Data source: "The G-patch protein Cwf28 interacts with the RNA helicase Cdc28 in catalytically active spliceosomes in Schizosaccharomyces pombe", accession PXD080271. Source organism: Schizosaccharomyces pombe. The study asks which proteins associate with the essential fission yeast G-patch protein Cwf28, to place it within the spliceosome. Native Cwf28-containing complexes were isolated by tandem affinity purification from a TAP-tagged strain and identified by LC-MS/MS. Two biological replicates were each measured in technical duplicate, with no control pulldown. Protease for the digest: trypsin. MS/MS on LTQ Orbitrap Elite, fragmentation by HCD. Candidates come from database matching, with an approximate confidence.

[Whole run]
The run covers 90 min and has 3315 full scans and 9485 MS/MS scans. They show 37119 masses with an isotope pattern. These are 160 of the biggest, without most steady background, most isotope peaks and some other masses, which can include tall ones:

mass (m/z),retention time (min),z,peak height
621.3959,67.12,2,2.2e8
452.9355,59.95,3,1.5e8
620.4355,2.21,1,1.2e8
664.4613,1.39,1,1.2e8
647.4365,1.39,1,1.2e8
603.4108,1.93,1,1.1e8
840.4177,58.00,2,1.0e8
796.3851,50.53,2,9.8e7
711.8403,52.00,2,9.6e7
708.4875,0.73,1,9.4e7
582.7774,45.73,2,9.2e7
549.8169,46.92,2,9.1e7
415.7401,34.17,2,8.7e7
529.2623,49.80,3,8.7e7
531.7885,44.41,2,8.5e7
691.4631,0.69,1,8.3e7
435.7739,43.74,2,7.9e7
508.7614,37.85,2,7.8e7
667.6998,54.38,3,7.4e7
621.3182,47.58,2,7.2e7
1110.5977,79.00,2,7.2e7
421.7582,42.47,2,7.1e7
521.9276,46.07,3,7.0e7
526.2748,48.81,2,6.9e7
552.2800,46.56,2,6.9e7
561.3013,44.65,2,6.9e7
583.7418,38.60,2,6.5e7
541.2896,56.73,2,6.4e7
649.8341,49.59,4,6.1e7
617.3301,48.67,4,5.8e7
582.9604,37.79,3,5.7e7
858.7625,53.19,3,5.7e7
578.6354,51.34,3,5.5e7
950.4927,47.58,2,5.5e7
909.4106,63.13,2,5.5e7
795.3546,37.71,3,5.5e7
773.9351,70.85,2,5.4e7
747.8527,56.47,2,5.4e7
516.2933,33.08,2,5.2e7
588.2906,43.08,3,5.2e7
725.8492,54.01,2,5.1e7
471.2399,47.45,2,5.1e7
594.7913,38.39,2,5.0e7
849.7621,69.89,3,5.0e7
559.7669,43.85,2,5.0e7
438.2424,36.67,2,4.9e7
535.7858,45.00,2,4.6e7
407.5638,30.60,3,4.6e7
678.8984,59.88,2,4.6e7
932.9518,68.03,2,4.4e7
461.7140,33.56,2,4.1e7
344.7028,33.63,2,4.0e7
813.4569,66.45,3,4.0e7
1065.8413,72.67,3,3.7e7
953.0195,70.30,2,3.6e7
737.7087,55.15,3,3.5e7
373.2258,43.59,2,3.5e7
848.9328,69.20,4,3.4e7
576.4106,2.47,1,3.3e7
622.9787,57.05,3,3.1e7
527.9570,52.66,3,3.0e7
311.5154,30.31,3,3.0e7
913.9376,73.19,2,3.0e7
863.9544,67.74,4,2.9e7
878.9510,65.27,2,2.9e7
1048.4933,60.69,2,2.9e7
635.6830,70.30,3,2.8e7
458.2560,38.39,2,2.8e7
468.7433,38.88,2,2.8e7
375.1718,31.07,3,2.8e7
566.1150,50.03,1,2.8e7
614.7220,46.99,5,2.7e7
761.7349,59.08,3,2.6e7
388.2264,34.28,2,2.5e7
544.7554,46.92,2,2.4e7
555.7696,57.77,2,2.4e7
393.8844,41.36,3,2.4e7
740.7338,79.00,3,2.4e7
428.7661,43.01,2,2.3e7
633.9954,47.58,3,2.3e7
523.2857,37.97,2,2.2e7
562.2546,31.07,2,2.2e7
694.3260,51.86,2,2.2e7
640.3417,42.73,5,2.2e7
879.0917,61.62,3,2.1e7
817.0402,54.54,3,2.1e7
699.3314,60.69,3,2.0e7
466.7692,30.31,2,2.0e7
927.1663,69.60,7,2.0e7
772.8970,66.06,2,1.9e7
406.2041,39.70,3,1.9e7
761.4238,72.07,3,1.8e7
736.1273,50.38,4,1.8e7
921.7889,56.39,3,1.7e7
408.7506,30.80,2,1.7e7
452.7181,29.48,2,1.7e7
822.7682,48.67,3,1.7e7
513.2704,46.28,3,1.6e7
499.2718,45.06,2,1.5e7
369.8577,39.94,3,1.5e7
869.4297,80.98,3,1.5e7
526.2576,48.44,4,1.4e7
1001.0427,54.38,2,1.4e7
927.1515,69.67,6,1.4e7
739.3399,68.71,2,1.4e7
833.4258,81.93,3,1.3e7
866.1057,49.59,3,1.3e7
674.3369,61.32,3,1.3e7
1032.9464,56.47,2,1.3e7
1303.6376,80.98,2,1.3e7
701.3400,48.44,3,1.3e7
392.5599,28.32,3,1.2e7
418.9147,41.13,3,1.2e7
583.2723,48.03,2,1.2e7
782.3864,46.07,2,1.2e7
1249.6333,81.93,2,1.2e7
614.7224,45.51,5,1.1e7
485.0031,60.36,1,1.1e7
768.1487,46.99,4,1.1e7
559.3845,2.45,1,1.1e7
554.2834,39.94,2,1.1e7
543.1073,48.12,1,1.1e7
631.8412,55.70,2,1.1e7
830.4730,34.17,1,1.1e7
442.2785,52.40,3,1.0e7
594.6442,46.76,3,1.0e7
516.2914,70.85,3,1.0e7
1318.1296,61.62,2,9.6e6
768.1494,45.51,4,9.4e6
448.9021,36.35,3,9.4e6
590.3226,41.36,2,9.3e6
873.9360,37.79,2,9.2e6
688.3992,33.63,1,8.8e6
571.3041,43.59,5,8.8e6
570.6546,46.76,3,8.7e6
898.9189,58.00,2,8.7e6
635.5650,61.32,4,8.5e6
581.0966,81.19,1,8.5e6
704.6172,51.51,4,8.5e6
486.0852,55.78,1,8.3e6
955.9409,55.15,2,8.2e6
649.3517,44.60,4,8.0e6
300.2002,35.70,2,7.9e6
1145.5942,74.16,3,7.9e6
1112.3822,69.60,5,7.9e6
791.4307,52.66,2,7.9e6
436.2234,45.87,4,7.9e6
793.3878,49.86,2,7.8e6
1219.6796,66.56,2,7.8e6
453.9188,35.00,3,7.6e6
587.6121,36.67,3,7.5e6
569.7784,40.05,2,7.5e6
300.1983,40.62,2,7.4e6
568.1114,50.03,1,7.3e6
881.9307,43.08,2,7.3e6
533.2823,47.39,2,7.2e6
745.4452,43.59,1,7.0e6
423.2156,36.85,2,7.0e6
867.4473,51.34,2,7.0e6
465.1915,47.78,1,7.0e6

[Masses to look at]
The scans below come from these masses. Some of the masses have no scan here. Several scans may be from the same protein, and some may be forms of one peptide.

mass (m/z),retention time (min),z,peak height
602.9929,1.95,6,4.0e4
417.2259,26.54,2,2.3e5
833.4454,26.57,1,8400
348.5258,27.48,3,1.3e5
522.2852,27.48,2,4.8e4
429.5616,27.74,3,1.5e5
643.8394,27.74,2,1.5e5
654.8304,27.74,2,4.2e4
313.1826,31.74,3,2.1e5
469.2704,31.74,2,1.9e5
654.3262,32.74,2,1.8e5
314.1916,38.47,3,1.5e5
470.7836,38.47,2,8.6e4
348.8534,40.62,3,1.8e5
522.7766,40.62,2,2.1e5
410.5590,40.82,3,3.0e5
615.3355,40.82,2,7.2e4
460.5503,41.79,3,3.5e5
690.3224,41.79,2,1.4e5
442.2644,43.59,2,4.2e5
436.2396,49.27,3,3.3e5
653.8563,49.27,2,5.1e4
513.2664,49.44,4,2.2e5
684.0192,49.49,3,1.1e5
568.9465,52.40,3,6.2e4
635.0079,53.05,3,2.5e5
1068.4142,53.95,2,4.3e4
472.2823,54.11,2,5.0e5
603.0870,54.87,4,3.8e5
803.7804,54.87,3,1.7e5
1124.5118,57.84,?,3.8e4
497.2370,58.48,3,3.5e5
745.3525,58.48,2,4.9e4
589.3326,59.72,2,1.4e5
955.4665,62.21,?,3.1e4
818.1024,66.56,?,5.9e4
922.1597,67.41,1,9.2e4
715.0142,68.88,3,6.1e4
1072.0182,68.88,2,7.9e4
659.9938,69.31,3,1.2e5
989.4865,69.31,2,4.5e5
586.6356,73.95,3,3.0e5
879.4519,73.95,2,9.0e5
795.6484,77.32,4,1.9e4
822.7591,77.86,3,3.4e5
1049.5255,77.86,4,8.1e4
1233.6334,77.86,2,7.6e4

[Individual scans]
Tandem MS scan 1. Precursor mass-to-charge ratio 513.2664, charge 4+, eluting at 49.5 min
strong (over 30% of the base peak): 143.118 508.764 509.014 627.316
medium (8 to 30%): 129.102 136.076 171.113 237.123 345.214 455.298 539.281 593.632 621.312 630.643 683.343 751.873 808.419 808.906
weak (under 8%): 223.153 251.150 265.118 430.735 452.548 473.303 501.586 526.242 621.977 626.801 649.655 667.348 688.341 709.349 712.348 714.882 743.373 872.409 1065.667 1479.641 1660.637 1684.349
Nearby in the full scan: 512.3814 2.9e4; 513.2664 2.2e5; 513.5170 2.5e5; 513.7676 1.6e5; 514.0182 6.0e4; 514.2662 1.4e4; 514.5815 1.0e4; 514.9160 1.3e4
Annotated peaks: 345.21 [y3], 473.30 [y4], 430.74 [y7++], 626.80 [y10++], 683.34 [y11++], 751.87 [y12++], 501.59 [y12+++], 808.42 [y13++], 539.28 [y13+++], 593.63 [y14+++], 627.32 [y15+++], 171.11 [b2], 129.10 [y1-H2O], 455.30 [y4-H2O], 667.35 [b6-H2O], 143.12 [a2], 508.76 [parent-H2O++++], 509.01 [parent-NH3++++], 223.15 [int. LH-CO], 237.12 [int. TY-CO], 251.15 [int. LH], 265.12 [int. TY], 136.08 [imm Y]
Suggested sequence: GLTYLHLDYNC(cam)NLKPTK
Conf.: confident, 99%
Source protein: Pre-mRNA-splicing factor spp42 (spp42, O14187)

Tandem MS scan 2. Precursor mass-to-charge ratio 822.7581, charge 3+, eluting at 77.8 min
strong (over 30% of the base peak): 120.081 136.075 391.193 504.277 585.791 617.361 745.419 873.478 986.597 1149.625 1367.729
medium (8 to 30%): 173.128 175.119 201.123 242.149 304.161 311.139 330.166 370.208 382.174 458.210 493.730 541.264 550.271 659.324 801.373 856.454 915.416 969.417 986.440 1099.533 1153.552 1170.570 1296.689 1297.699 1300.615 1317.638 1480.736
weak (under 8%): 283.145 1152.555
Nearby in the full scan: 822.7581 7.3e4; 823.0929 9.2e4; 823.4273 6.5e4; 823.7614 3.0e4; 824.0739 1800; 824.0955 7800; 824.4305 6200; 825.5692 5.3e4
Annotated peaks: 175.12 [y1], 304.16 [y2], 391.19 [y3], 504.28 [y4], 617.36 [y5], 745.42 [y6], 873.48 [y7], 1149.63 [y9], 1296.69 [y10], 1367.73 [y11], 201.12 [b2], 330.17 [b3], 801.37 [b7], 915.42 [b8], 1099.53 [b10], 1170.57 [b11], 1317.64 [b12], 856.45 [y7-NH3], 541.26 [b5-H2O], 969.42 [b9-NH3], 1152.56 [b11-H2O], 1153.55 [b11-NH3], 1300.62 [b12-NH3], 173.13 [a2], 242.15 [int. IQ], 283.15 [int. FY-CO], 311.14 [int. FY], 370.21 [int. IQQ], 382.17 [int. AFY], 120.08 [imm F], 136.08 [imm Y], 1297.70 [y10 iso1]
Suggested sequence: SLETQNQNAIAFYIQQLISER
Conf.: confident, 99%
Source protein: Pre-mRNA-splicing factor cwf18 (cwf18, Q9UU80)

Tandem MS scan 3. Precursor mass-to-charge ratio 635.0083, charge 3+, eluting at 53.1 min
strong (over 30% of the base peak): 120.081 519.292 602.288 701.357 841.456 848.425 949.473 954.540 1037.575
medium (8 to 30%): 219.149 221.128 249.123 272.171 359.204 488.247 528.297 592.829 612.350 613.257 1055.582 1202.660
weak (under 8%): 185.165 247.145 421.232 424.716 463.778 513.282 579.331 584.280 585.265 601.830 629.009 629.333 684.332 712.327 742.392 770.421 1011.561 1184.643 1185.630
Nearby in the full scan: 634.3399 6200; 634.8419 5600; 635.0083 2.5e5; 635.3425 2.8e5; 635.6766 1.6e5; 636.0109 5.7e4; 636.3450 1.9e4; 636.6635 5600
Annotated peaks: 272.17 [y2], 359.20 [y3], 488.25 [y4], 602.29 [y5], 701.36 [y6], 848.43 [y7], 424.72 [y7++], 949.47 [y8], 513.28 [b4], 612.35 [b5], 770.42 [b7], 841.46 [b8], 421.23 [b8++], 954.54 [b9], 1055.58 [b10], 528.30 [b10++], 1202.66 [b11], 601.83 [b11++], 584.28 [y5-H2O], 585.27 [y5-NH3], 684.33 [y6-NH3], 1037.58 [b10-H2O], 519.29 [b10-H2O++], 1184.64 [b11-H2O], 592.83 [b11-H2O++], 185.17 [a2], 629.01 [parent-H2O+++], 629.33 [parent-NH3+++], 219.15 [int. FV-CO], 221.13 [int. TF-CO], 247.15 [int. FV], 249.12 [int. TF], 120.08 [imm F]
Suggested sequence: VLYHVTGAITFVNESPR
Conf.: confident, 99%
Source protein: Pre-mRNA-splicing factor spp42 (spp42, O14187)

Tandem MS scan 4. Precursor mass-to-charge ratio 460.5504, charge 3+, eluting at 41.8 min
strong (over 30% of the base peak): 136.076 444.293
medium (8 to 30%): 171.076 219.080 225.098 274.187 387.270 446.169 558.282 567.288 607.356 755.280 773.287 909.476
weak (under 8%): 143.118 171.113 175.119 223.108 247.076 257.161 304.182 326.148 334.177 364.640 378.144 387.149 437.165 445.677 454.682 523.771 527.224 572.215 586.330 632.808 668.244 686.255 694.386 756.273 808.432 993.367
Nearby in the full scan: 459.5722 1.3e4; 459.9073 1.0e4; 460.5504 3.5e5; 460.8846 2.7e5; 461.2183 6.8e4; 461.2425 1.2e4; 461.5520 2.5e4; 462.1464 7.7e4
Annotated peaks: 175.12 [y1], 274.19 [y2], 387.27 [y3], 444.29 [y4], 607.36 [y5], 304.18 [y5++], 694.39 [y6], 808.43 [y7], 909.48 [y8], 523.77 [y9++], 567.29 [y10++], 632.81 [y11++], 247.08 [b2], 572.22 [b5], 686.26 [b6], 773.29 [b7], 387.15 [b7++], 993.37 [b9], 257.16 [y2-NH3], 558.28 [y10-H2O++], 668.24 [b6-H2O], 755.28 [b7-H2O], 378.14 [b7-H2O++], 219.08 [a2], 143.12 [int. GL-CO], 171.11 [int. GL], 225.10 [int. SH], 326.15 [int. SHT], 334.18 [int. YGL], 136.08 [imm Y]
Suggested sequence: DMSHTNSYGLVR
Conf.: confident, 99%
Source protein: Pre-mRNA-splicing factor spp42 (spp42, O14187)

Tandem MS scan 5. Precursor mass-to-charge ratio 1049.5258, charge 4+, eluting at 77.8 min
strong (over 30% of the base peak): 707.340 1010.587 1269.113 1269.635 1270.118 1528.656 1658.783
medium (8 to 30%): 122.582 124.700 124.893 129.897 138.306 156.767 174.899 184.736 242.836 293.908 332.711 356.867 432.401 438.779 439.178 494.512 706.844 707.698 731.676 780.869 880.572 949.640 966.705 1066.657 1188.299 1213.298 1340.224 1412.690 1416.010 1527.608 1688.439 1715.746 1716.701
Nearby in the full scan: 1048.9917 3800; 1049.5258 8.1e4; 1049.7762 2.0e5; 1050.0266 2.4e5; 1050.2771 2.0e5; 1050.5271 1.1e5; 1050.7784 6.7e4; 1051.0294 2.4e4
Annotated peaks: 1010.59 [y9], 1412.69 [b13], 706.84 [b13++], 707.34 [b13++ iso1]
Suggested sequence: SVALSEYHQPSNVFVPPEDPDLPAFFWDPIINPITSR
Conf.: possible, 60%
Source protein: Pre-mRNA-splicing factor spp42 (spp42, O14187), if the peptide is right

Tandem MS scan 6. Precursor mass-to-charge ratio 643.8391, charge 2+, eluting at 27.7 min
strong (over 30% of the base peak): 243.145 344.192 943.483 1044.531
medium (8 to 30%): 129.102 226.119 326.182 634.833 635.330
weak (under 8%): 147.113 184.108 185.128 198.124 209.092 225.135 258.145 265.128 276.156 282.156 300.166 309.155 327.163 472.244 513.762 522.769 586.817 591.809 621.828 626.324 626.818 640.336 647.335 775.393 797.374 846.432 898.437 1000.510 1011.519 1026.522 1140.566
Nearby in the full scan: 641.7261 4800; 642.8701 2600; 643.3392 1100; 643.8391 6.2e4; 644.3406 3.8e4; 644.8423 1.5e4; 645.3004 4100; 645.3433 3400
Annotated peaks: 147.11 [y1], 276.16 [y2], 647.34 [y6], 775.39 [y7], 846.43 [y8], 943.48 [y9], 472.24 [y9++], 1044.53 [y10], 522.77 [y10++], 586.82 [y11++], 243.15 [b2], 344.19 [b3], 640.34 [b6], 898.44 [b9], 1011.52 [b10], 1140.57 [b11], 129.10 [y1-H2O], 258.15 [y2-H2O], 1026.52 [y10-H2O], 513.76 [y10-H2O++], 225.14 [b2-H2O], 226.12 [b2-NH3], 326.18 [b3-H2O], 327.16 [b3-NH3], 634.83 [parent-H2O++], 635.33 [parent-NH3++]
Suggested sequence: NKTPAQSGNLEK
Conf.: confident, 99%
Source protein: Pre-mRNA-splicing factor spp42 (spp42, O14187)

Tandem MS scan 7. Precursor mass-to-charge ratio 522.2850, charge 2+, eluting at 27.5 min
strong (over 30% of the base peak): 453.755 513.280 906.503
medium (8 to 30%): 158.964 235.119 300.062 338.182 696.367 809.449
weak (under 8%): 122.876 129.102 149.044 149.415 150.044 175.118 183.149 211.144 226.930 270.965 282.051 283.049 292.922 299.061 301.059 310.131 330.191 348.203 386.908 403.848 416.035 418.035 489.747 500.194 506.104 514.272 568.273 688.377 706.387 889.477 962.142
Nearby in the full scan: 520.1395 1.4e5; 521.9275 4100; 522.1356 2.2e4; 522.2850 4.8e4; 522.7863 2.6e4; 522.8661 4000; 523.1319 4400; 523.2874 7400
Annotated peaks: 175.12 [y1], 338.18 [y2], 568.27 [y4], 696.37 [y5], 809.45 [y6], 906.50 [y7], 453.76 [y7++], 235.12 [b2], 348.20 [b3], 706.39 [b6], 889.48 [y7-NH3], 330.19 [b3-H2O], 688.38 [b6-H2O], 513.28 [parent-H2O++], 183.15 [int. PI-CO], 211.14 [int. PI]
Suggested sequence: HPIKTEYR
Conf.: confident, 99%
Source protein: Pre-mRNA-splicing factor spp42 (spp42, O14187)

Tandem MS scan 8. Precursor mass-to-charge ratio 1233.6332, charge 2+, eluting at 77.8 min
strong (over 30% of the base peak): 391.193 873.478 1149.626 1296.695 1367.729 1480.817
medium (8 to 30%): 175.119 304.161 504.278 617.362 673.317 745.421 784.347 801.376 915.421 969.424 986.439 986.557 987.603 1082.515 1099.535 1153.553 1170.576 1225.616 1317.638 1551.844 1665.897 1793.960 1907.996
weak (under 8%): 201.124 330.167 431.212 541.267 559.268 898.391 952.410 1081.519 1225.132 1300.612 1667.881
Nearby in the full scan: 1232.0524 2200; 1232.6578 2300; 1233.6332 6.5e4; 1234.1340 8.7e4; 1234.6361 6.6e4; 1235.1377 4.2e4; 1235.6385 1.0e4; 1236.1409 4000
Same neutral mass as scan 2, at another charge and at about the same time. The peaks in common include scan 2's y3, y4, y5, y6, y7, y9, y10 and y11.
Annotated peaks: 175.12 [y1], 304.16 [y2], 391.19 [y3], 504.28 [y4], 617.36 [y5], 745.42 [y6], 873.48 [y7], 986.56 [y8], 1149.63 [y9], 1296.70 [y10], 1367.73 [y11], 1480.82 [y12], 1551.84 [y13], 1665.90 [y14], 1793.96 [y15], 1908.00 [y16], 201.12 [b2], 330.17 [b3], 431.21 [b4], 559.27 [b5], 673.32 [b6], 801.38 [b7], 915.42 [b8], 1099.54 [b10], 1170.58 [b11], 1317.64 [b12], 541.27 [b5-H2O], 784.35 [b7-NH3], 898.39 [b8-NH3], 969.42 [b9-NH3], 1081.52 [b10-H2O], 1082.52 [b10-NH3], 1153.55 [b11-NH3], 1300.61 [b12-NH3], 1225.13 [parent-NH3++]
Suggested sequence: SLETQNQNAIAFYIQQLISER
Conf.: confident, 99%
Source protein: Pre-mRNA-splicing factor cwf18 (cwf18, Q9UU80)

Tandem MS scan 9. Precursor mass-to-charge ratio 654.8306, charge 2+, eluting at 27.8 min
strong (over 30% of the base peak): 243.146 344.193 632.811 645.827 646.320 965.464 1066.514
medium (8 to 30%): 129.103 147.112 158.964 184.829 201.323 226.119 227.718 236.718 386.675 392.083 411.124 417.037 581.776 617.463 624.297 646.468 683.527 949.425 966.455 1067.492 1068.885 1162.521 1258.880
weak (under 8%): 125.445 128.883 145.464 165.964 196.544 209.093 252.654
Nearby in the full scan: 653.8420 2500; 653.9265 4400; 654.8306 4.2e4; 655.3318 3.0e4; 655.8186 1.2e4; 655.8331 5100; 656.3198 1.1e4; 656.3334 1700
Annotated peaks: 147.11 [y1], 965.46 [y9], 1066.51 [y10], 243.15 [b2], 344.19 [b3], 581.78 [b11++], 129.10 [y1-H2O], 226.12 [b2-NH3], 645.83 [parent-H2O++], 646.32 [parent-NH3++]
Suggested sequence: NKTPAQSGNLEK with a sodium ion in place of a proton (+21.982 Da) (unlocalised)
Conf.: possible, 40%
Source protein: Pre-mRNA-splicing factor spp42 (spp42, O14187), if the peptide is right

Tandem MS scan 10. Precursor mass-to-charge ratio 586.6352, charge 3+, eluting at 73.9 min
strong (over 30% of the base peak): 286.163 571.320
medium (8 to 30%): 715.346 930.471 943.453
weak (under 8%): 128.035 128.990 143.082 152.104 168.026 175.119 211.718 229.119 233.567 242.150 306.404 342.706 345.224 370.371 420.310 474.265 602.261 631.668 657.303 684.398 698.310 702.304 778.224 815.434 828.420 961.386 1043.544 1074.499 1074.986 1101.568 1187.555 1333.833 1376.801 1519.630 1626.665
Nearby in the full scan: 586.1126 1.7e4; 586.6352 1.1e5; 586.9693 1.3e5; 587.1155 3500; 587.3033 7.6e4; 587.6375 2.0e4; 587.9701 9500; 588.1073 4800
Annotated peaks: 175.12 [y1], 345.22 [y3], 474.27 [y4], 571.32 [y5], 286.16 [y5++], 684.40 [y6], 342.71 [y6++], 815.43 [y7], 930.47 [y8], 1043.54 [y9], 143.08 [b2], 242.15 [b3], 602.26 [b6], 715.35 [b7], 828.42 [b8], 943.45 [b9], 1074.50 [b10], 698.31 [b7-NH3], 229.12 [int. DI]
Suggested sequence: AAVMNDILDMIPEGIR
Conf.: confident, 99%
Source protein: Pre-mRNA-splicing factor spp42 (spp42, O14187)

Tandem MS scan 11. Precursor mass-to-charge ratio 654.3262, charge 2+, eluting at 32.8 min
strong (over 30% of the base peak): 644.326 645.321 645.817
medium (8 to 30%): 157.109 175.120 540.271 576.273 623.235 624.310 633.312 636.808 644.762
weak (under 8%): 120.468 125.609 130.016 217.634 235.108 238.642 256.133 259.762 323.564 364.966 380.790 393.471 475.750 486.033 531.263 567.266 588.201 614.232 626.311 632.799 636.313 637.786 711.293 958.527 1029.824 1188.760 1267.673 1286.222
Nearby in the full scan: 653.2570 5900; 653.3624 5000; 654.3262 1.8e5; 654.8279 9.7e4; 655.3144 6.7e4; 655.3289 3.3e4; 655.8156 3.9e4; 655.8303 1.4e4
Annotated peaks: no assignments
Suggested sequence: none found

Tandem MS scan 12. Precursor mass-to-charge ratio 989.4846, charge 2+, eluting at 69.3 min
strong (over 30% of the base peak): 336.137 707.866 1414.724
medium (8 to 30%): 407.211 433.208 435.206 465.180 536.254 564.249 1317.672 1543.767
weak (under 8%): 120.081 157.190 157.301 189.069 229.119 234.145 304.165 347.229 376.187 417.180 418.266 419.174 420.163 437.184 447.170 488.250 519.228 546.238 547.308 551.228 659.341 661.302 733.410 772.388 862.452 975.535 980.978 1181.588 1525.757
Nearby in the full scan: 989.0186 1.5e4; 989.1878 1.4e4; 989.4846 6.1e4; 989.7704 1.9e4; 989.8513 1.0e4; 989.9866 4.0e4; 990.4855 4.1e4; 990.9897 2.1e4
Annotated peaks: 234.15 [y2], 347.23 [y3], 418.27 [y4], 547.31 [y5], 733.41 [y7], 862.45 [y8], 975.54 [y9], 1317.67 [y12], 659.34 [y12++], 1414.72 [y13], 707.87 [y13++], 1543.77 [y14], 772.39 [y14++], 189.07 [b2], 336.14 [b3], 435.21 [b4], 564.25 [b5], 661.30 [b6], 1525.76 [y14-H2O], 546.24 [b5-H2O], 407.21 [a4], 536.25 [a5], 980.98 [parent-NH3++], 229.12 [int. VE], 304.17 [int. GFV], 376.19 [int. FVE], 433.21 [int. GFVE], 120.08 [imm F]
Suggested sequence: MGFVEPPNMIESVEALSK
Conf.: confident, 99%
Source protein: Pre-mRNA-splicing factor cwf18 (cwf18, Q9UU80)

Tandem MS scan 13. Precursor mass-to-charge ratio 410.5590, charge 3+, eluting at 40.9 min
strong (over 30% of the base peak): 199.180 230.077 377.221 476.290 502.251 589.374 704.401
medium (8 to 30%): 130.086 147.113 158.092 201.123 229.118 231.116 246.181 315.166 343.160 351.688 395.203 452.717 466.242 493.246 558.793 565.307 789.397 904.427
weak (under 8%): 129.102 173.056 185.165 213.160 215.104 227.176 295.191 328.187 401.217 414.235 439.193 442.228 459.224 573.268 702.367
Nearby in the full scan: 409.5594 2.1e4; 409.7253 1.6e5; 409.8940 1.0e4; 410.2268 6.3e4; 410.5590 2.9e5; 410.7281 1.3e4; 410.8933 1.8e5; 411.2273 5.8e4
Annotated peaks: 466.24 [y3], 565.31 [y4], 702.37 [y5], 351.69 [y5++], 789.40 [y6], 395.20 [y6++], 904.43 [y7], 452.72 [y7++], 502.25 [y8++], 558.79 [y9++], 227.18 [b2], 158.09 [y1-NH3], 493.25 [y8-H2O++], 199.18 [a2], 328.19 [int. IVD], 439.19 [int. VDSH]
Suggested sequence: LIVDSHVQYR
Conf.: confident, 99%
Source protein: Pre-mRNA-splicing factor spp42 (spp42, O14187)
Probably co-isolated: GGDIVMVK [z=2] - 147.11 [y1], 230.08 [b3], 246.18 [y2], 343.16 [b4], 377.22 [y3], 442.23 [b5], 476.29 [y4], 573.27 [b6], 589.37 [y5], 704.40 [y6]

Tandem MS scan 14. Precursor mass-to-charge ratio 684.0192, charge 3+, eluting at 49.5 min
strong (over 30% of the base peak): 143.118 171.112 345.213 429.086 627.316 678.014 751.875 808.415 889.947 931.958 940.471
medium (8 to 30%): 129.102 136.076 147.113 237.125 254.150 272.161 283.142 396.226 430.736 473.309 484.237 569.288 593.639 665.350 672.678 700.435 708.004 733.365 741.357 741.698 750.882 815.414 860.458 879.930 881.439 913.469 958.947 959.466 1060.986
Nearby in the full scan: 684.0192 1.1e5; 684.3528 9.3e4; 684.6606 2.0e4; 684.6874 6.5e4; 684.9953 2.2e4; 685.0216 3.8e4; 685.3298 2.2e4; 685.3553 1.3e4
Same neutral mass as scan 1, in a different charge state and at about the same time. Recurring here: scan 1's b2, y3, y4, y7++, y12++, y13++ and y15+++.
Annotated peaks: 147.11 [y1], 345.21 [y3], 473.31 [y4], 700.44 [y6], 860.46 [y7], 430.74 [y7++], 569.29 [y9++], 751.88 [y12++], 808.42 [y13++], 889.95 [y14++], 940.47 [y15++], 627.32 [y15+++], 171.11 [b2], 272.16 [b3], 913.47 [b8], 129.10 [y1-H2O], 881.44 [y14-NH3++], 931.96 [y15-NH3++], 254.15 [b3-H2O], 143.12 [a2], 678.01 [parent-H2O+++], 136.08 [imm Y]
Suggested sequence: GLTYLHLDYNC(cam)NLKPTK
Conf.: confident, 99%
Source protein: Pre-mRNA-splicing factor spp42 (spp42, O14187)

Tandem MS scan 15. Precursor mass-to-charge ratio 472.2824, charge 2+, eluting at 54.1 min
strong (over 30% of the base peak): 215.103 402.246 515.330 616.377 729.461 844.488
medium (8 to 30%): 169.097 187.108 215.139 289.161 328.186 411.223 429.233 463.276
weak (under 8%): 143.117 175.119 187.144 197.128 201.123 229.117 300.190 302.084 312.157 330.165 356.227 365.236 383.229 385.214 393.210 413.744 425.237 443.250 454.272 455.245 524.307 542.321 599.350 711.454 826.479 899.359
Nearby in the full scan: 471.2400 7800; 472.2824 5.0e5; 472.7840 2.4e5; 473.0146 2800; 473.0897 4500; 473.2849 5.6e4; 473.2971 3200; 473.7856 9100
Annotated peaks: 175.12 [y1], 289.16 [y2], 402.25 [y3], 515.33 [y4], 616.38 [y5], 729.46 [y6], 365.24 [y6++], 844.49 [y7], 215.10 [b2], 328.19 [b3], 429.23 [b4], 542.32 [b5], 599.35 [y5-NH3], 711.45 [y6-H2O], 356.23 [y6-H2O++], 826.48 [y7-H2O], 413.74 [y7-H2O++], 411.22 [b4-H2O], 524.31 [b5-H2O], 187.11 [a2], 300.19 [a3], 463.28 [parent-H2O++], 187.14 [int. LT-CO], 197.13 [int. LT-H2O], 201.12 [int. DL-CO], 215.14 [int. LT], 229.12 [int. DL], 312.16 [int. DLT-H2O], 330.17 [int. DLT], 443.25 [int. DLTL]
Suggested sequence: VDLTLLNR
Conf.: confident, 99%
Source protein: Pre-mRNA-splicing factor spp42 (spp42, O14187)

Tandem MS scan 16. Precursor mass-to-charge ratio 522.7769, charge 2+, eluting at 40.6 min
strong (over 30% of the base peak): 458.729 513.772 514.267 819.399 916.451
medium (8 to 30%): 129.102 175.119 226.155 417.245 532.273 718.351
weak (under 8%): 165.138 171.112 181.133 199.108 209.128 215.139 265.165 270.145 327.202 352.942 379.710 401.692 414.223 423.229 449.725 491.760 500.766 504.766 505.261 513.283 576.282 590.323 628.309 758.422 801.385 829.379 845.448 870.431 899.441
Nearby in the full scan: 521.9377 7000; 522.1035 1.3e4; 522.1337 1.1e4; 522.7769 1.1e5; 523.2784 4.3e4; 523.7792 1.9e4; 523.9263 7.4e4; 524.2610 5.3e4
Annotated peaks: 175.12 [y1], 417.25 [y3], 532.27 [y4], 718.35 [y5], 819.40 [y6], 916.45 [y7], 458.73 [y7++], 226.16 [b2], 327.20 [b3], 513.28 [b4], 628.31 [b5], 870.43 [b7], 801.39 [y6-H2O], 401.69 [y6-NH3++], 449.73 [y7-H2O++], 209.13 [b2-NH3], 513.77 [parent-H2O++], 514.27 [parent-NH3++], 171.11 [int. PT-CO], 199.11 [int. PT]
Suggested sequence: KPTWDLER
Conf.: confident, 99%
Source protein: Pre-mRNA-splicing factor cwf18 (cwf18, Q9UU80)

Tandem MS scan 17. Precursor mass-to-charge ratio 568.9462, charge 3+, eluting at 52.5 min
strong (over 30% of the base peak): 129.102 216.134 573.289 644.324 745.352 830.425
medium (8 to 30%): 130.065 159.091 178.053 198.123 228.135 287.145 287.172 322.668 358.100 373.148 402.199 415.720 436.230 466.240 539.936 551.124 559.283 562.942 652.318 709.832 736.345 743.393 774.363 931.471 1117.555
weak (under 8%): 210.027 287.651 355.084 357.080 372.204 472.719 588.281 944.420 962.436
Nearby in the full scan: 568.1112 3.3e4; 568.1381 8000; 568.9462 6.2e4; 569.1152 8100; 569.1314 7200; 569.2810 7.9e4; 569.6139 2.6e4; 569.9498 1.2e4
Annotated peaks: 436.23 [y3], 573.29 [y4], 287.15 [y4++], 644.32 [y5], 322.67 [y5++], 743.39 [y6], 372.20 [y6++], 830.43 [y7], 415.72 [y7++], 931.47 [y8], 466.24 [y8++], 1117.56 [y9], 559.28 [y9++], 652.32 [y10++], 709.83 [y11++], 745.35 [y12++], 539.94 [y13+++], 216.13 [b2], 287.17 [b3], 402.20 [b4], 588.28 [b5], 774.36 [b6], 962.44 [b8], 736.35 [y12-H2O++], 198.12 [b2-H2O], 944.42 [b8-H2O], 472.72 [b8-H2O++], 562.94 [parent-H2O+++], 373.15 [int. ADW], 159.09 [imm W]
Suggested sequence: SKADWWTSVAHFNR
Conf.: confident, 99%
Source protein: Pre-mRNA-splicing factor spp42 (spp42, O14187)

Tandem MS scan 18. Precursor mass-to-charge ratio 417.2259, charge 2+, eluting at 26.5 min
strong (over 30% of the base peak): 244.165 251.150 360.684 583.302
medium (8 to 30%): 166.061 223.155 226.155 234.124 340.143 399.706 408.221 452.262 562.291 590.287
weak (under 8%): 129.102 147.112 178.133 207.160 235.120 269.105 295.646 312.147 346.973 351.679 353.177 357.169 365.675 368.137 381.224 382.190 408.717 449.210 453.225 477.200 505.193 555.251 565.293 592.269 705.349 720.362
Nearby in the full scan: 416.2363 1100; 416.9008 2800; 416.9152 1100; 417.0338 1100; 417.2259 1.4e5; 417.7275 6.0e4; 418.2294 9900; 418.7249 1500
Annotated peaks: 147.11 [y1], 244.17 [y2], 381.22 [y3], 452.26 [y4], 583.30 [y5], 720.36 [y6], 360.68 [y6++], 251.15 [b2], 382.19 [b3], 453.23 [b4], 590.29 [b5], 295.65 [b5++], 129.10 [y1-H2O], 226.16 [y2-H2O], 223.16 [a2], 562.29 [a5], 408.22 [parent-H2O++], 408.72 [parent-NH3++], 235.12 [int. HP], 269.11 [int. HM], 340.14 [int. HMA], 477.20 [int. HMAH]
Suggested sequence: LHMAHPK
Conf.: confident, 99%
Source protein: Pre-mRNA-splicing factor spp42 (spp42, O14187)

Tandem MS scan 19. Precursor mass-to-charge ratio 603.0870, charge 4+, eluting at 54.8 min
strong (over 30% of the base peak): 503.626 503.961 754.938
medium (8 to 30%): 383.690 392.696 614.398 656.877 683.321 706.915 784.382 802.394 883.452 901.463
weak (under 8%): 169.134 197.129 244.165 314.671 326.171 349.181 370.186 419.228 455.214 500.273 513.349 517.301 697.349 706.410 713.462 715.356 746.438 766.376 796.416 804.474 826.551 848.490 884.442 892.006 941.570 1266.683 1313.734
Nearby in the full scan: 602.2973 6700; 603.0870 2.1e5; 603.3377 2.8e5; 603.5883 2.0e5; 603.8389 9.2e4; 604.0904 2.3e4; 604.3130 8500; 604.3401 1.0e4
Annotated peaks: 244.17 [y2], 513.35 [y4], 614.40 [y5], 713.46 [y6], 826.55 [y7], 941.57 [y8], 656.88 [y11++], 706.41 [y12++], 754.94 [y13++], 503.63 [y13+++], 804.47 [y14++], 500.27 [b4], 314.67 [b5++], 715.36 [b6], 802.39 [b7], 901.46 [b8], 697.35 [b6-H2O], 349.18 [b6-H2O++], 784.38 [b7-H2O], 392.70 [b7-H2O++], 883.45 [b8-H2O], 884.44 [b8-NH3], 169.13 [int. VP-CO], 197.13 [int. VP], 326.17 [int. PVE], 455.21 [int. PVEE], 683.32 [int. PVEELD], 503.96 [y13+++ iso1], 706.92 [y12++ iso1]
Suggested sequence: KIEEQSSVPVEELDLVTLRPK
Conf.: confident, 99%
Source protein: Pre-mRNA-splicing factor cwf18 (cwf18, Q9UU80)

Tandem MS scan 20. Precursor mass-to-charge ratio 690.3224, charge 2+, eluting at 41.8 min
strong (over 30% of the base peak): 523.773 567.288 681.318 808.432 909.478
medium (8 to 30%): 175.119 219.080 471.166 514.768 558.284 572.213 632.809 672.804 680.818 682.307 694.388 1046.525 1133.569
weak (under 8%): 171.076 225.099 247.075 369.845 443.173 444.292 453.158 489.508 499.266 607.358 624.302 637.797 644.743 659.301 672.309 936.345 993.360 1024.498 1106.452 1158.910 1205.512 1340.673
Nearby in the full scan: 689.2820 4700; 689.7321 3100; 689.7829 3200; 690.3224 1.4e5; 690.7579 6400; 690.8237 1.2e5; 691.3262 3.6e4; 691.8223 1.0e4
The same neutral mass as scan 4, in a different charge state and at about the same time. The peaks in common include scan 4's y4, y5, y6, y7, y8, y9++, y10++ and y11++.
Annotated peaks: 175.12 [y1], 444.29 [y4], 607.36 [y5], 694.39 [y6], 808.43 [y7], 909.48 [y8], 523.77 [y9++], 1133.57 [y10], 567.29 [y10++], 632.81 [y11++], 247.08 [b2], 471.17 [b4], 572.21 [b5], 936.35 [b8], 1106.45 [b10], 514.77 [y9-H2O++], 558.28 [y10-H2O++], 453.16 [b4-H2O], 219.08 [a2], 443.17 [a4], 681.32 [parent-H2O++], 225.10 [int. SH]
Suggested sequence: DMSHTNSYGLVR
Conf.: confident, 99%
Source protein: Pre-mRNA-splicing factor spp42 (spp42, O14187)

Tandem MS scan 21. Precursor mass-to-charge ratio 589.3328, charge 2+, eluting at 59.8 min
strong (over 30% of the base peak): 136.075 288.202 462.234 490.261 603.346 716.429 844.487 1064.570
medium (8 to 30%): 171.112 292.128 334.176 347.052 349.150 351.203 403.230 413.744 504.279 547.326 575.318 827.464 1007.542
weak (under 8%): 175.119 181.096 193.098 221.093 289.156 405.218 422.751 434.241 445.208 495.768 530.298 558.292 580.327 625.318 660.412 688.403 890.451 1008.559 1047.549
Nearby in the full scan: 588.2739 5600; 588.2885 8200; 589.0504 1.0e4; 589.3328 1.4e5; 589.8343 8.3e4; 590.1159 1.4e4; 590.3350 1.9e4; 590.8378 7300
Annotated peaks: 175.12 [y1], 288.20 [y2], 403.23 [y3], 490.26 [y4], 603.35 [y5], 716.43 [y6], 844.49 [y7], 422.75 [y7++], 1007.54 [y8], 504.28 [y8++], 1064.57 [y9], 171.11 [b2], 334.18 [b3], 462.23 [b4], 575.32 [b5], 688.40 [b6], 827.46 [y7-NH3], 413.74 [y7-H2O++], 495.77 [y8-NH3++], 1047.55 [y9-NH3], 445.21 [b4-NH3], 558.29 [b5-NH3], 434.24 [a4], 547.33 [a5], 660.41 [a6], 580.33 [parent-H2O++], 193.10 [int. GY-CO], 221.09 [int. GY], 292.13 [int. YQ], 349.15 [int. GYQ], 136.08 [imm Y]
Suggested sequence: LGYQLLSDLR
Conf.: confident, 99%
Source protein: Pre-mRNA-splicing factor spp42 (spp42, O14187)

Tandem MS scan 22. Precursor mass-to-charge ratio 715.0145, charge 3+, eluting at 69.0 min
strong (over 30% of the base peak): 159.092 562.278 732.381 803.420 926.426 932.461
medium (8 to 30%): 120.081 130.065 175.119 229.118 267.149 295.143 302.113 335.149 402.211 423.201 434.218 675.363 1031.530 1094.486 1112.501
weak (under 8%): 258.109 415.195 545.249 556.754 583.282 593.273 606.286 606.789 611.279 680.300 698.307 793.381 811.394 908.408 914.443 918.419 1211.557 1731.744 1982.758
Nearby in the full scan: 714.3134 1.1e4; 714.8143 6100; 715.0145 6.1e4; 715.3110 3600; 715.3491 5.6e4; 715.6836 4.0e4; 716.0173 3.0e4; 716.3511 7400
Annotated peaks: 175.12 [y1], 335.15 [y2], 434.22 [y3], 562.28 [y4], 675.36 [y5], 732.38 [y6], 803.42 [y7], 402.21 [y7++], 932.46 [y8], 1031.53 [y9], 295.14 [b2], 423.20 [b3], 611.28 [b5], 698.31 [b6], 811.39 [b7], 926.43 [b8], 1112.50 [b9], 1211.56 [b10], 545.25 [y4-NH3], 914.44 [y8-H2O], 593.27 [b5-H2O], 680.30 [b6-H2O], 793.38 [b7-H2O], 908.41 [b8-H2O], 1094.49 [b9-H2O], 267.15 [a2], 583.28 [a5], 229.12 [int. ID], 258.11 [int. EAG], 302.11 [int. DW], 415.20 [int. IDW], 120.08 [imm F], 159.09 [imm W]
Suggested sequence: FFQSTSIDWVEAGLQVC(cam)R
Conf.: confident, 99%
Source protein: Pre-mRNA-splicing factor spp42 (spp42, O14187)

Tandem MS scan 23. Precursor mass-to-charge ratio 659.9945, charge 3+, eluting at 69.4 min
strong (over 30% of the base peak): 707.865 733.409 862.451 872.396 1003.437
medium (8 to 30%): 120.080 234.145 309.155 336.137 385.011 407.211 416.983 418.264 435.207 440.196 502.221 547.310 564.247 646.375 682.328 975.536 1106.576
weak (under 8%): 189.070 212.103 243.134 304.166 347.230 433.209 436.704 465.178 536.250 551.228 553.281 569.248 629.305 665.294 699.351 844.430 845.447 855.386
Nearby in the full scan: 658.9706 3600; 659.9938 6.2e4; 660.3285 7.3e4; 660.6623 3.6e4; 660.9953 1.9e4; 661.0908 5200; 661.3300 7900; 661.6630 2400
The same neutral mass as scan 12, in a different charge state and at about the same time. Shared peaks include scan 12's y2, y3, y4, y5, y7, y8, y9 and y13++.
Annotated peaks: 234.15 [y2], 347.23 [y3], 418.26 [y4], 547.31 [y5], 646.38 [y6], 733.41 [y7], 862.45 [y8], 975.54 [y9], 1106.58 [y10], 707.87 [y13++], 189.07 [b2], 336.14 [b3], 435.21 [b4], 564.25 [b5], 872.40 [b8], 1003.44 [b9], 699.35 [y13-NH3++], 407.21 [a4], 536.25 [a5], 212.10 [int. PN], 243.13 [int. IE], 304.17 [int. GFV], 309.16 [int. PPN], 433.21 [int. GFVE], 440.20 [int. PPNM], 553.28 [int. PPNMI], 120.08 [imm F]
Suggested sequence: MGFVEPPNMIESVEALSK
Conf.: confident, 99%
Source protein: Pre-mRNA-splicing factor cwf18 (cwf18, Q9UU80)

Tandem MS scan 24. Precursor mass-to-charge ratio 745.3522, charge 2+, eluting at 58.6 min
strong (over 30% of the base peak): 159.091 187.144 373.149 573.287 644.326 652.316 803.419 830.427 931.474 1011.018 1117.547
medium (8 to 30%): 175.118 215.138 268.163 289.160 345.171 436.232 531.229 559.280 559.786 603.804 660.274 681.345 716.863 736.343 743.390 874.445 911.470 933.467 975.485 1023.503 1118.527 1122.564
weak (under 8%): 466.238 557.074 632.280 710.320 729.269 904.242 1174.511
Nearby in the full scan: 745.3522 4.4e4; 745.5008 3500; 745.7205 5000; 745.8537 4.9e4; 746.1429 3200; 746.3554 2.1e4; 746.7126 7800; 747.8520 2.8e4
Compared with scan 17, the neutral mass is about 215.13 Da lighter. The peaks in common include scan 17's y5, y6, y7, y8, y8++, y9, y9++ and y10++. Moved by the same mass: that scan's b5 to 373.15 (b3 here).
Annotated peaks: 175.12 [y1], 289.16 [y2], 436.23 [y3], 573.29 [y4], 644.33 [y5], 743.39 [y6], 830.43 [y7], 931.47 [y8], 466.24 [y8++], 1117.55 [y9], 559.28 [y9++], 652.32 [y10++], 373.15 [b3], 660.27 [b5], 632.28 [a5], 736.34 [parent-H2O++], 159.09 [imm W]
Suggested sequence: ADWWTSVAHFNR
Conf.: confident, 99%
Source protein: Pre-mRNA-splicing factor spp42 (spp42, O14187)

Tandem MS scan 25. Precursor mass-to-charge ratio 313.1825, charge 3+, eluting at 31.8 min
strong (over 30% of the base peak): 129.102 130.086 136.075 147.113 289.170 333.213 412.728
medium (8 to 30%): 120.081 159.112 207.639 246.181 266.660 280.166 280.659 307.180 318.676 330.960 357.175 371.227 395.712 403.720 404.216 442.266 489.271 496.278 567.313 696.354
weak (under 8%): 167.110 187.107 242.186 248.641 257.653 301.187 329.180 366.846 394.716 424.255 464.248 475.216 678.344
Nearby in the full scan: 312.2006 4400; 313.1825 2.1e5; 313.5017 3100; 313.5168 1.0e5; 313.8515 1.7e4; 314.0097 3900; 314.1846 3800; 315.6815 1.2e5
Annotated peaks: 147.11 [y1], 246.18 [y2], 333.21 [y3], 167.11 [y3++], 496.28 [y4], 248.64 [y4++], 567.31 [y5], 696.35 [y6], 412.73 [y7++], 242.19 [b2], 371.23 [b3], 442.27 [b4], 129.10 [y1-H2O], 130.09 [y1-NH3], 678.34 [y6-H2O], 403.72 [y7-H2O++], 404.22 [y7-NH3++], 424.26 [b4-H2O], 307.18 [parent-H2O+++], 159.11 [int. SV-CO], 187.11 [int. SV], 329.18 [int. KEA], 136.08 [imm Y]
Suggested sequence: LKEAYSVK
Conf.: confident, 99%
Source protein: Pre-mRNA-splicing factor spp42 (spp42, O14187)

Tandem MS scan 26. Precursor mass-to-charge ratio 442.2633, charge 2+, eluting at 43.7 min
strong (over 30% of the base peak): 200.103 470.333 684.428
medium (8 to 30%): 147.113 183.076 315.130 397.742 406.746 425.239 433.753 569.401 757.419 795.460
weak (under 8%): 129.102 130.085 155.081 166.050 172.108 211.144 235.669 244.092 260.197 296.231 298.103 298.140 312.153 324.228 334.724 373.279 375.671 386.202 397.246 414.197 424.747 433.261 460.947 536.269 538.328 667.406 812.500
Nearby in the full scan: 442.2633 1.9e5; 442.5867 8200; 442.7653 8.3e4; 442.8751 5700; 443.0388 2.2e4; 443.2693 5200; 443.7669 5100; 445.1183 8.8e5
Annotated peaks: 147.11 [y1], 260.20 [y2], 373.28 [y3], 470.33 [y4], 235.67 [y4++], 569.40 [y5], 684.43 [y6], 406.75 [y7++], 200.10 [b2], 315.13 [b3], 414.20 [b4], 129.10 [y1-H2O], 130.09 [y1-NH3], 667.41 [y6-NH3], 795.46 [y7-NH3], 397.74 [y7-H2O++], 183.08 [b2-NH3], 298.10 [b3-NH3], 172.11 [a2], 386.20 [a4], 433.26 [parent-H2O++], 433.75 [parent-NH3++], 211.14 [int. PL], 244.09 [int. QD], 312.15 [int. DVP], 324.23 [int. PLI], 425.24 [int. DVPL]
Suggested sequence: AQDVPLIK
Conf.: probable, 90%
Source protein: Pre-mRNA-splicing factor spp42 (spp42, O14187)

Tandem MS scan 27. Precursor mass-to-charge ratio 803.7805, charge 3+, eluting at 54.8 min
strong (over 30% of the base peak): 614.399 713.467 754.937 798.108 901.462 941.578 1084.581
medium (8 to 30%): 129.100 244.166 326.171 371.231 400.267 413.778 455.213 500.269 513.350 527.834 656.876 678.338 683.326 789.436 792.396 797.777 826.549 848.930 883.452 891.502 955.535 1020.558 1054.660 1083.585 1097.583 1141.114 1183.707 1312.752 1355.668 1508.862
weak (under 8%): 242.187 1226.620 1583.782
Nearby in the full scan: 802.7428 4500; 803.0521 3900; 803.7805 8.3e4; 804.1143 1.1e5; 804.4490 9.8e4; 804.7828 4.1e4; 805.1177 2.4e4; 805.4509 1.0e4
The same neutral mass as scan 19, in a different charge state and at about the same time. Recurring here: that scan's y2, y4, y5, y6, y7, y8, y11++ and y13++.
Annotated peaks: 244.17 [y2], 400.27 [y3], 513.35 [y4], 614.40 [y5], 713.47 [y6], 826.55 [y7], 413.78 [y7++], 941.58 [y8], 1054.66 [y9], 527.83 [y9++], 1183.71 [y10], 1312.75 [y11], 656.88 [y11++], 1508.86 [y13], 754.94 [y13++], 891.50 [y16++], 955.54 [y17++], 1084.58 [y19++], 1141.11 [y20++], 242.19 [b2], 371.23 [b3], 500.27 [b4], 901.46 [b8], 1097.58 [b10], 1226.62 [b11], 1355.67 [b12], 678.34 [b12++], 1583.78 [b14], 792.40 [b14++], 848.93 [b15++], 1083.59 [b19++], 883.45 [b8-H2O], 797.78 [parent-H2O+++], 798.11 [parent-NH3+++], 326.17 [int. PVE], 455.21 [int. PVEE], 683.33 [int. PVEELD]
Suggested sequence: KIEEQSSVPVEELDLVTLRPK
Conf.: confident, 99%
Source protein: Pre-mRNA-splicing factor cwf18 (cwf18, Q9UU80)

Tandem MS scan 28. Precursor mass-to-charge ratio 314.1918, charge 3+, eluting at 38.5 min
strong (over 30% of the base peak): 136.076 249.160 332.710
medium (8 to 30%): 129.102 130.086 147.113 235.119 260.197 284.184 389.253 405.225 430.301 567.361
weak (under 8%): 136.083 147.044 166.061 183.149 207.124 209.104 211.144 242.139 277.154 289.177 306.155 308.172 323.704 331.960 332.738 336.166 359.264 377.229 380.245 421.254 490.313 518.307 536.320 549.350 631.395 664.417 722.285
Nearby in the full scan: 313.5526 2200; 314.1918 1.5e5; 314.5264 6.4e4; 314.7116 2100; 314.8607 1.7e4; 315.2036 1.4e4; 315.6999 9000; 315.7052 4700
Annotated peaks: 147.11 [y1], 260.20 [y2], 359.26 [y3], 430.30 [y4], 567.36 [y5], 284.18 [y5++], 664.42 [y6], 332.71 [y6++], 389.25 [y7++], 277.15 [b2], 129.10 [y1-H2O], 130.09 [y1-NH3], 249.16 [a2], 183.15 [int. LP-CO], 207.12 [int. PH-CO], 209.10 [int. HA], 211.14 [int. LP], 235.12 [int. PH], 306.16 [int. PHA], 308.17 [int. HAV], 405.23 [int. PHAV], 421.25 [int. HAVL], 518.31 [int. PHAVL], 136.08 [imm Y]
Suggested sequence: YLPHAVLK
Conf.: confident, 99%
Source protein: Pre-mRNA-splicing factor spp42 (spp42, O14187)

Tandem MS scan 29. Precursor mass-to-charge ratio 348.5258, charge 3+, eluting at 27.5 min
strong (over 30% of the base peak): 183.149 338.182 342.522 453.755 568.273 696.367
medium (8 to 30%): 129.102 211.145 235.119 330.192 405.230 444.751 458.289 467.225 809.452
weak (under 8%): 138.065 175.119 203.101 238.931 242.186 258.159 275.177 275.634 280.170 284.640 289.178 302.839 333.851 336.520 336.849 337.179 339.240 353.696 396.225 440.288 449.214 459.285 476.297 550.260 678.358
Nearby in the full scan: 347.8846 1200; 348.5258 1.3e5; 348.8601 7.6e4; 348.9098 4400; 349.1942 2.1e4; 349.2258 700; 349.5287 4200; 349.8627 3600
Same neutral mass as scan 7, in a different charge state and at about the same time. Shared peaks include that scan's b2, y1, y2, y4, y5, y6 and y7++.
Annotated peaks: 175.12 [y1], 338.18 [y2], 467.23 [y3], 568.27 [y4], 284.64 [y4++], 696.37 [y5], 809.45 [y6], 405.23 [y6++], 453.76 [y7++], 302.84 [y7+++], 235.12 [b2], 476.30 [b4], 289.18 [b5++], 353.70 [b6++], 449.21 [y3-H2O], 550.26 [y4-H2O], 275.63 [y4-H2O++], 678.36 [y5-H2O], 396.23 [y6-H2O++], 444.75 [y7-H2O++], 330.19 [b3-H2O], 458.29 [b4-H2O], 280.17 [b5-H2O++], 342.52 [parent-H2O+++], 183.15 [int. PI-CO], 211.15 [int. PI], 242.19 [int. IK], 339.24 [int. PIK], 440.29 [int. PIKT]
Suggested sequence: HPIKTEYR
Conf.: confident, 99%
Source protein: Pre-mRNA-splicing factor spp42 (spp42, O14187)

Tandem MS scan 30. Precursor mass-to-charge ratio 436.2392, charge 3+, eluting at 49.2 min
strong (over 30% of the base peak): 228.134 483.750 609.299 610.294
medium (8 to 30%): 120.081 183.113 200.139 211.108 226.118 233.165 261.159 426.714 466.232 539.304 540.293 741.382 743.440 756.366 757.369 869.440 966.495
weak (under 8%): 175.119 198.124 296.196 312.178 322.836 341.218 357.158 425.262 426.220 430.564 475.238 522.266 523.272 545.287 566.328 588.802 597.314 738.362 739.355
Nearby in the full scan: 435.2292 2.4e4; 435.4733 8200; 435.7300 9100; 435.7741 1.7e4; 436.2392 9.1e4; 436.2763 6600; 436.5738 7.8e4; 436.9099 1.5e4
Annotated peaks: 175.12 [y1], 312.18 [y2], 425.26 [y3], 539.30 [y4], 741.38 [y6], 869.44 [y7], 966.50 [y8], 483.75 [y8++], 322.84 [y8+++], 540.29 [y9++], 597.31 [y10++], 228.13 [b2], 341.22 [b3], 566.33 [b5], 426.71 [y7-NH3++], 475.24 [y8-NH3++], 588.80 [y10-NH3++], 211.11 [b2-NH3], 200.14 [a2], 430.56 [parent-NH3+++], 198.12 [int. PQ-CO], 226.12 [int. PQ], 357.16 [int. PQM]
Suggested sequence: LNLPQMANLHR
Conf.: confident, 99%
Source protein: Pre-mRNA-splicing factor spp42 (spp42, O14187)

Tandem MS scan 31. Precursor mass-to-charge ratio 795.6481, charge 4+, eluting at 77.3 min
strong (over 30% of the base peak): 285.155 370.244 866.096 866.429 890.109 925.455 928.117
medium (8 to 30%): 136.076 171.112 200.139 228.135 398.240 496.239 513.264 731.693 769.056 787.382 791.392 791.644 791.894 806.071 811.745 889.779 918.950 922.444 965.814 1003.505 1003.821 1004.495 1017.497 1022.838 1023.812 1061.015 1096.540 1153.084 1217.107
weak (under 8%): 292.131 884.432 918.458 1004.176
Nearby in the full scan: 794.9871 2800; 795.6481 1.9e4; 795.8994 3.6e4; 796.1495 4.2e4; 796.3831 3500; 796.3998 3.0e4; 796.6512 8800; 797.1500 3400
Annotated peaks: 925.46 [y8], 918.46 [y15++], 1003.51 [y17++], 1061.02 [y18++], 1096.54 [y19++], 1153.08 [y20++], 769.06 [y20+++], 1217.11 [y21++], 811.75 [y21+++], 866.10 [y22+++], 889.78 [y23+++], 928.12 [y24+++], 965.81 [y25+++], 1003.82 [y26+++], 1022.84 [y27+++], 171.11 [b2], 285.16 [b3], 398.24 [b4], 513.26 [b5], 496.24 [b5-NH3], 370.24 [a4], 791.39 [parent-NH3++++], 200.14 [int. NI-CO], 228.14 [int. NI], 292.13 [int. YQ], 136.08 [imm Y], 791.64 [parent-NH3++++ iso1], 791.89 [parent-NH3++++ iso2], 866.43 [y22+++ iso1], 890.11 [y23+++ iso1]
Suggested sequence: LGNIDAYQLADGLHYIFNHVGQLTGMYR
Conf.: probable, 90%
Source protein: Pre-mRNA-splicing factor spp42 (spp42, O14187)

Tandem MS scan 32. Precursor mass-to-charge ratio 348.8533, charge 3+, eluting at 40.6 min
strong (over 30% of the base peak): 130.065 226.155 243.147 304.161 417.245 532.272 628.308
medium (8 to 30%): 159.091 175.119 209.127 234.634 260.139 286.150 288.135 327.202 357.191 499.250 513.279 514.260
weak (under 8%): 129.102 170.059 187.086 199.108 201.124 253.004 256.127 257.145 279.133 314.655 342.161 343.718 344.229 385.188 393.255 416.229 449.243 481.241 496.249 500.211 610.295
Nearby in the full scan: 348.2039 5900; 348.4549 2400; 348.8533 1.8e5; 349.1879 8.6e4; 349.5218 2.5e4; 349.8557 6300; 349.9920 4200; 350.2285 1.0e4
The same neutral mass as scan 16, in a different charge state and at about the same time. Shared peaks include that scan's b2, b3, b4, b5, y1, y3 and y4.
Annotated peaks: 175.12 [y1], 304.16 [y2], 417.25 [y3], 209.13 [y3++], 532.27 [y4], 226.16 [b2], 327.20 [b3], 513.28 [b4], 257.15 [b4++], 628.31 [b5], 314.66 [b5++], 286.15 [y2-H2O], 514.26 [y4-H2O], 496.25 [b4-NH3], 610.30 [b5-H2O], 199.11 [int. PT], 260.14 [int. TW-CO], 288.14 [int. TW], 385.19 [int. PTW], 500.21 [int. PTWD], 159.09 [imm W]
Suggested sequence: KPTWDLER
Conf.: confident, 99%
Source protein: Pre-mRNA-splicing factor cwf18 (cwf18, Q9UU80)

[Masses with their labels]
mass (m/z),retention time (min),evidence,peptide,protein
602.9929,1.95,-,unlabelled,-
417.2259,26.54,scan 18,LHMAHPK,spp42
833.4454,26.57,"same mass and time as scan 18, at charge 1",LHMAHPK,spp42
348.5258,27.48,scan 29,HPIKTEYR,spp42
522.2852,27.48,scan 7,HPIKTEYR,spp42
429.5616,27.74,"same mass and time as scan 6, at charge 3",NKTPAQSGNLEK,spp42
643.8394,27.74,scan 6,NKTPAQSGNLEK,spp42
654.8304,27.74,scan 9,"NKTPAQSGNLEK, carrying a sodium ion in place of a proton (+21.982 Da) at an undetermined site (only a guess)","spp42, if the peptide is right"
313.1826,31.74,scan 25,LKEAYSVK,spp42
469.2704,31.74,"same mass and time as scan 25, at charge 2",LKEAYSVK,spp42
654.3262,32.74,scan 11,unlabelled,-
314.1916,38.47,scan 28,YLPHAVLK,spp42
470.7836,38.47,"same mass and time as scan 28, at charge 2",YLPHAVLK,spp42
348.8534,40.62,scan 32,KPTWDLER,cwf18
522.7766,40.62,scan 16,KPTWDLER,cwf18
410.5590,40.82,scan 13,LIVDSHVQYR,spp42
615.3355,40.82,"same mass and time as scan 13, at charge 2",LIVDSHVQYR,spp42
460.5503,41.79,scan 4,DMSHTNSYGLVR,spp42
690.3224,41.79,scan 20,DMSHTNSYGLVR,spp42
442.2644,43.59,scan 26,AQDVPLIK,spp42
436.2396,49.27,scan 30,LNLPQMANLHR,spp42
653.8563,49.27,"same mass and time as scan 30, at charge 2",LNLPQMANLHR,spp42
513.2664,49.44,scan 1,GLTYLHLDYNC(cam)NLKPTK,spp42
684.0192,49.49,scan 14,GLTYLHLDYNC(cam)NLKPTK,spp42
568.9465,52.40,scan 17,SKADWWTSVAHFNR,spp42
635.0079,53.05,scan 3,VLYHVTGAITFVNESPR,spp42
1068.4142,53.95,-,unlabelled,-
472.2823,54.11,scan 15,VDLTLLNR,spp42
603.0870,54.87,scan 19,KIEEQSSVPVEELDLVTLRPK,cwf18
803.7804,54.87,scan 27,KIEEQSSVPVEELDLVTLRPK,cwf18
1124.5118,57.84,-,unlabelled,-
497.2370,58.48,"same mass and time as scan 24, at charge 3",ADWWTSVAHFNR,spp42
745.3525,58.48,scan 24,ADWWTSVAHFNR,spp42
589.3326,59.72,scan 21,LGYQLLSDLR,spp42
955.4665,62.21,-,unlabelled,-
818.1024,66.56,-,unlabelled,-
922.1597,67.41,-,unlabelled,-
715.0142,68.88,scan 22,FFQSTSIDWVEAGLQVC(cam)R,spp42
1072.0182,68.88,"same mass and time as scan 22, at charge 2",FFQSTSIDWVEAGLQVC(cam)R,spp42
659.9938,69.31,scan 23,MGFVEPPNMIESVEALSK,cwf18
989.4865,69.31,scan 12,MGFVEPPNMIESVEALSK,cwf18
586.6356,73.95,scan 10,AAVMNDILDMIPEGIR,spp42
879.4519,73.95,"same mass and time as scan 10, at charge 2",AAVMNDILDMIPEGIR,spp42
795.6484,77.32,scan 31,LGNIDAYQLADGLHYIFNHVGQLTGMYR,spp42
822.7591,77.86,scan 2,SLETQNQNAIAFYIQQLISER,cwf18
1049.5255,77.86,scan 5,SVALSEYHQPSNVFVPPEDPDLPAFFWDPIINPITSR (uncertain),"spp42, if the peptide is right"
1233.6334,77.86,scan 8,SLETQNQNAIAFYIQQLISER,cwf18

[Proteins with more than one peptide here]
- Scans 1, 3, 4, 6, 7, 10, 13, 14, 15, 17, 18, 20, 21, 22, 24, 25, 26, 28, 29, 30 and 31: 18 peptides of Pre-mRNA-splicing factor spp42 (spp42, O14187). These scans cover residues 38-49, 115-122, 139-155, 249-269, 325-332, 444-451, 482-488, 504-521, 535-551, 579-616, 710-725, 768-781, 869-876, 1011-1018 and 1044-1055 of its 2363 residues. Scans 5 and 9 may belong here too.
- Scans 2, 8, 12, 16, 19, 23, 27 and 32: 4 peptides of Pre-mRNA-splicing factor cwf18 (cwf18, Q9UU80). These scans cover residues 53-70, 79-107 and 115-135 of its 142 residues.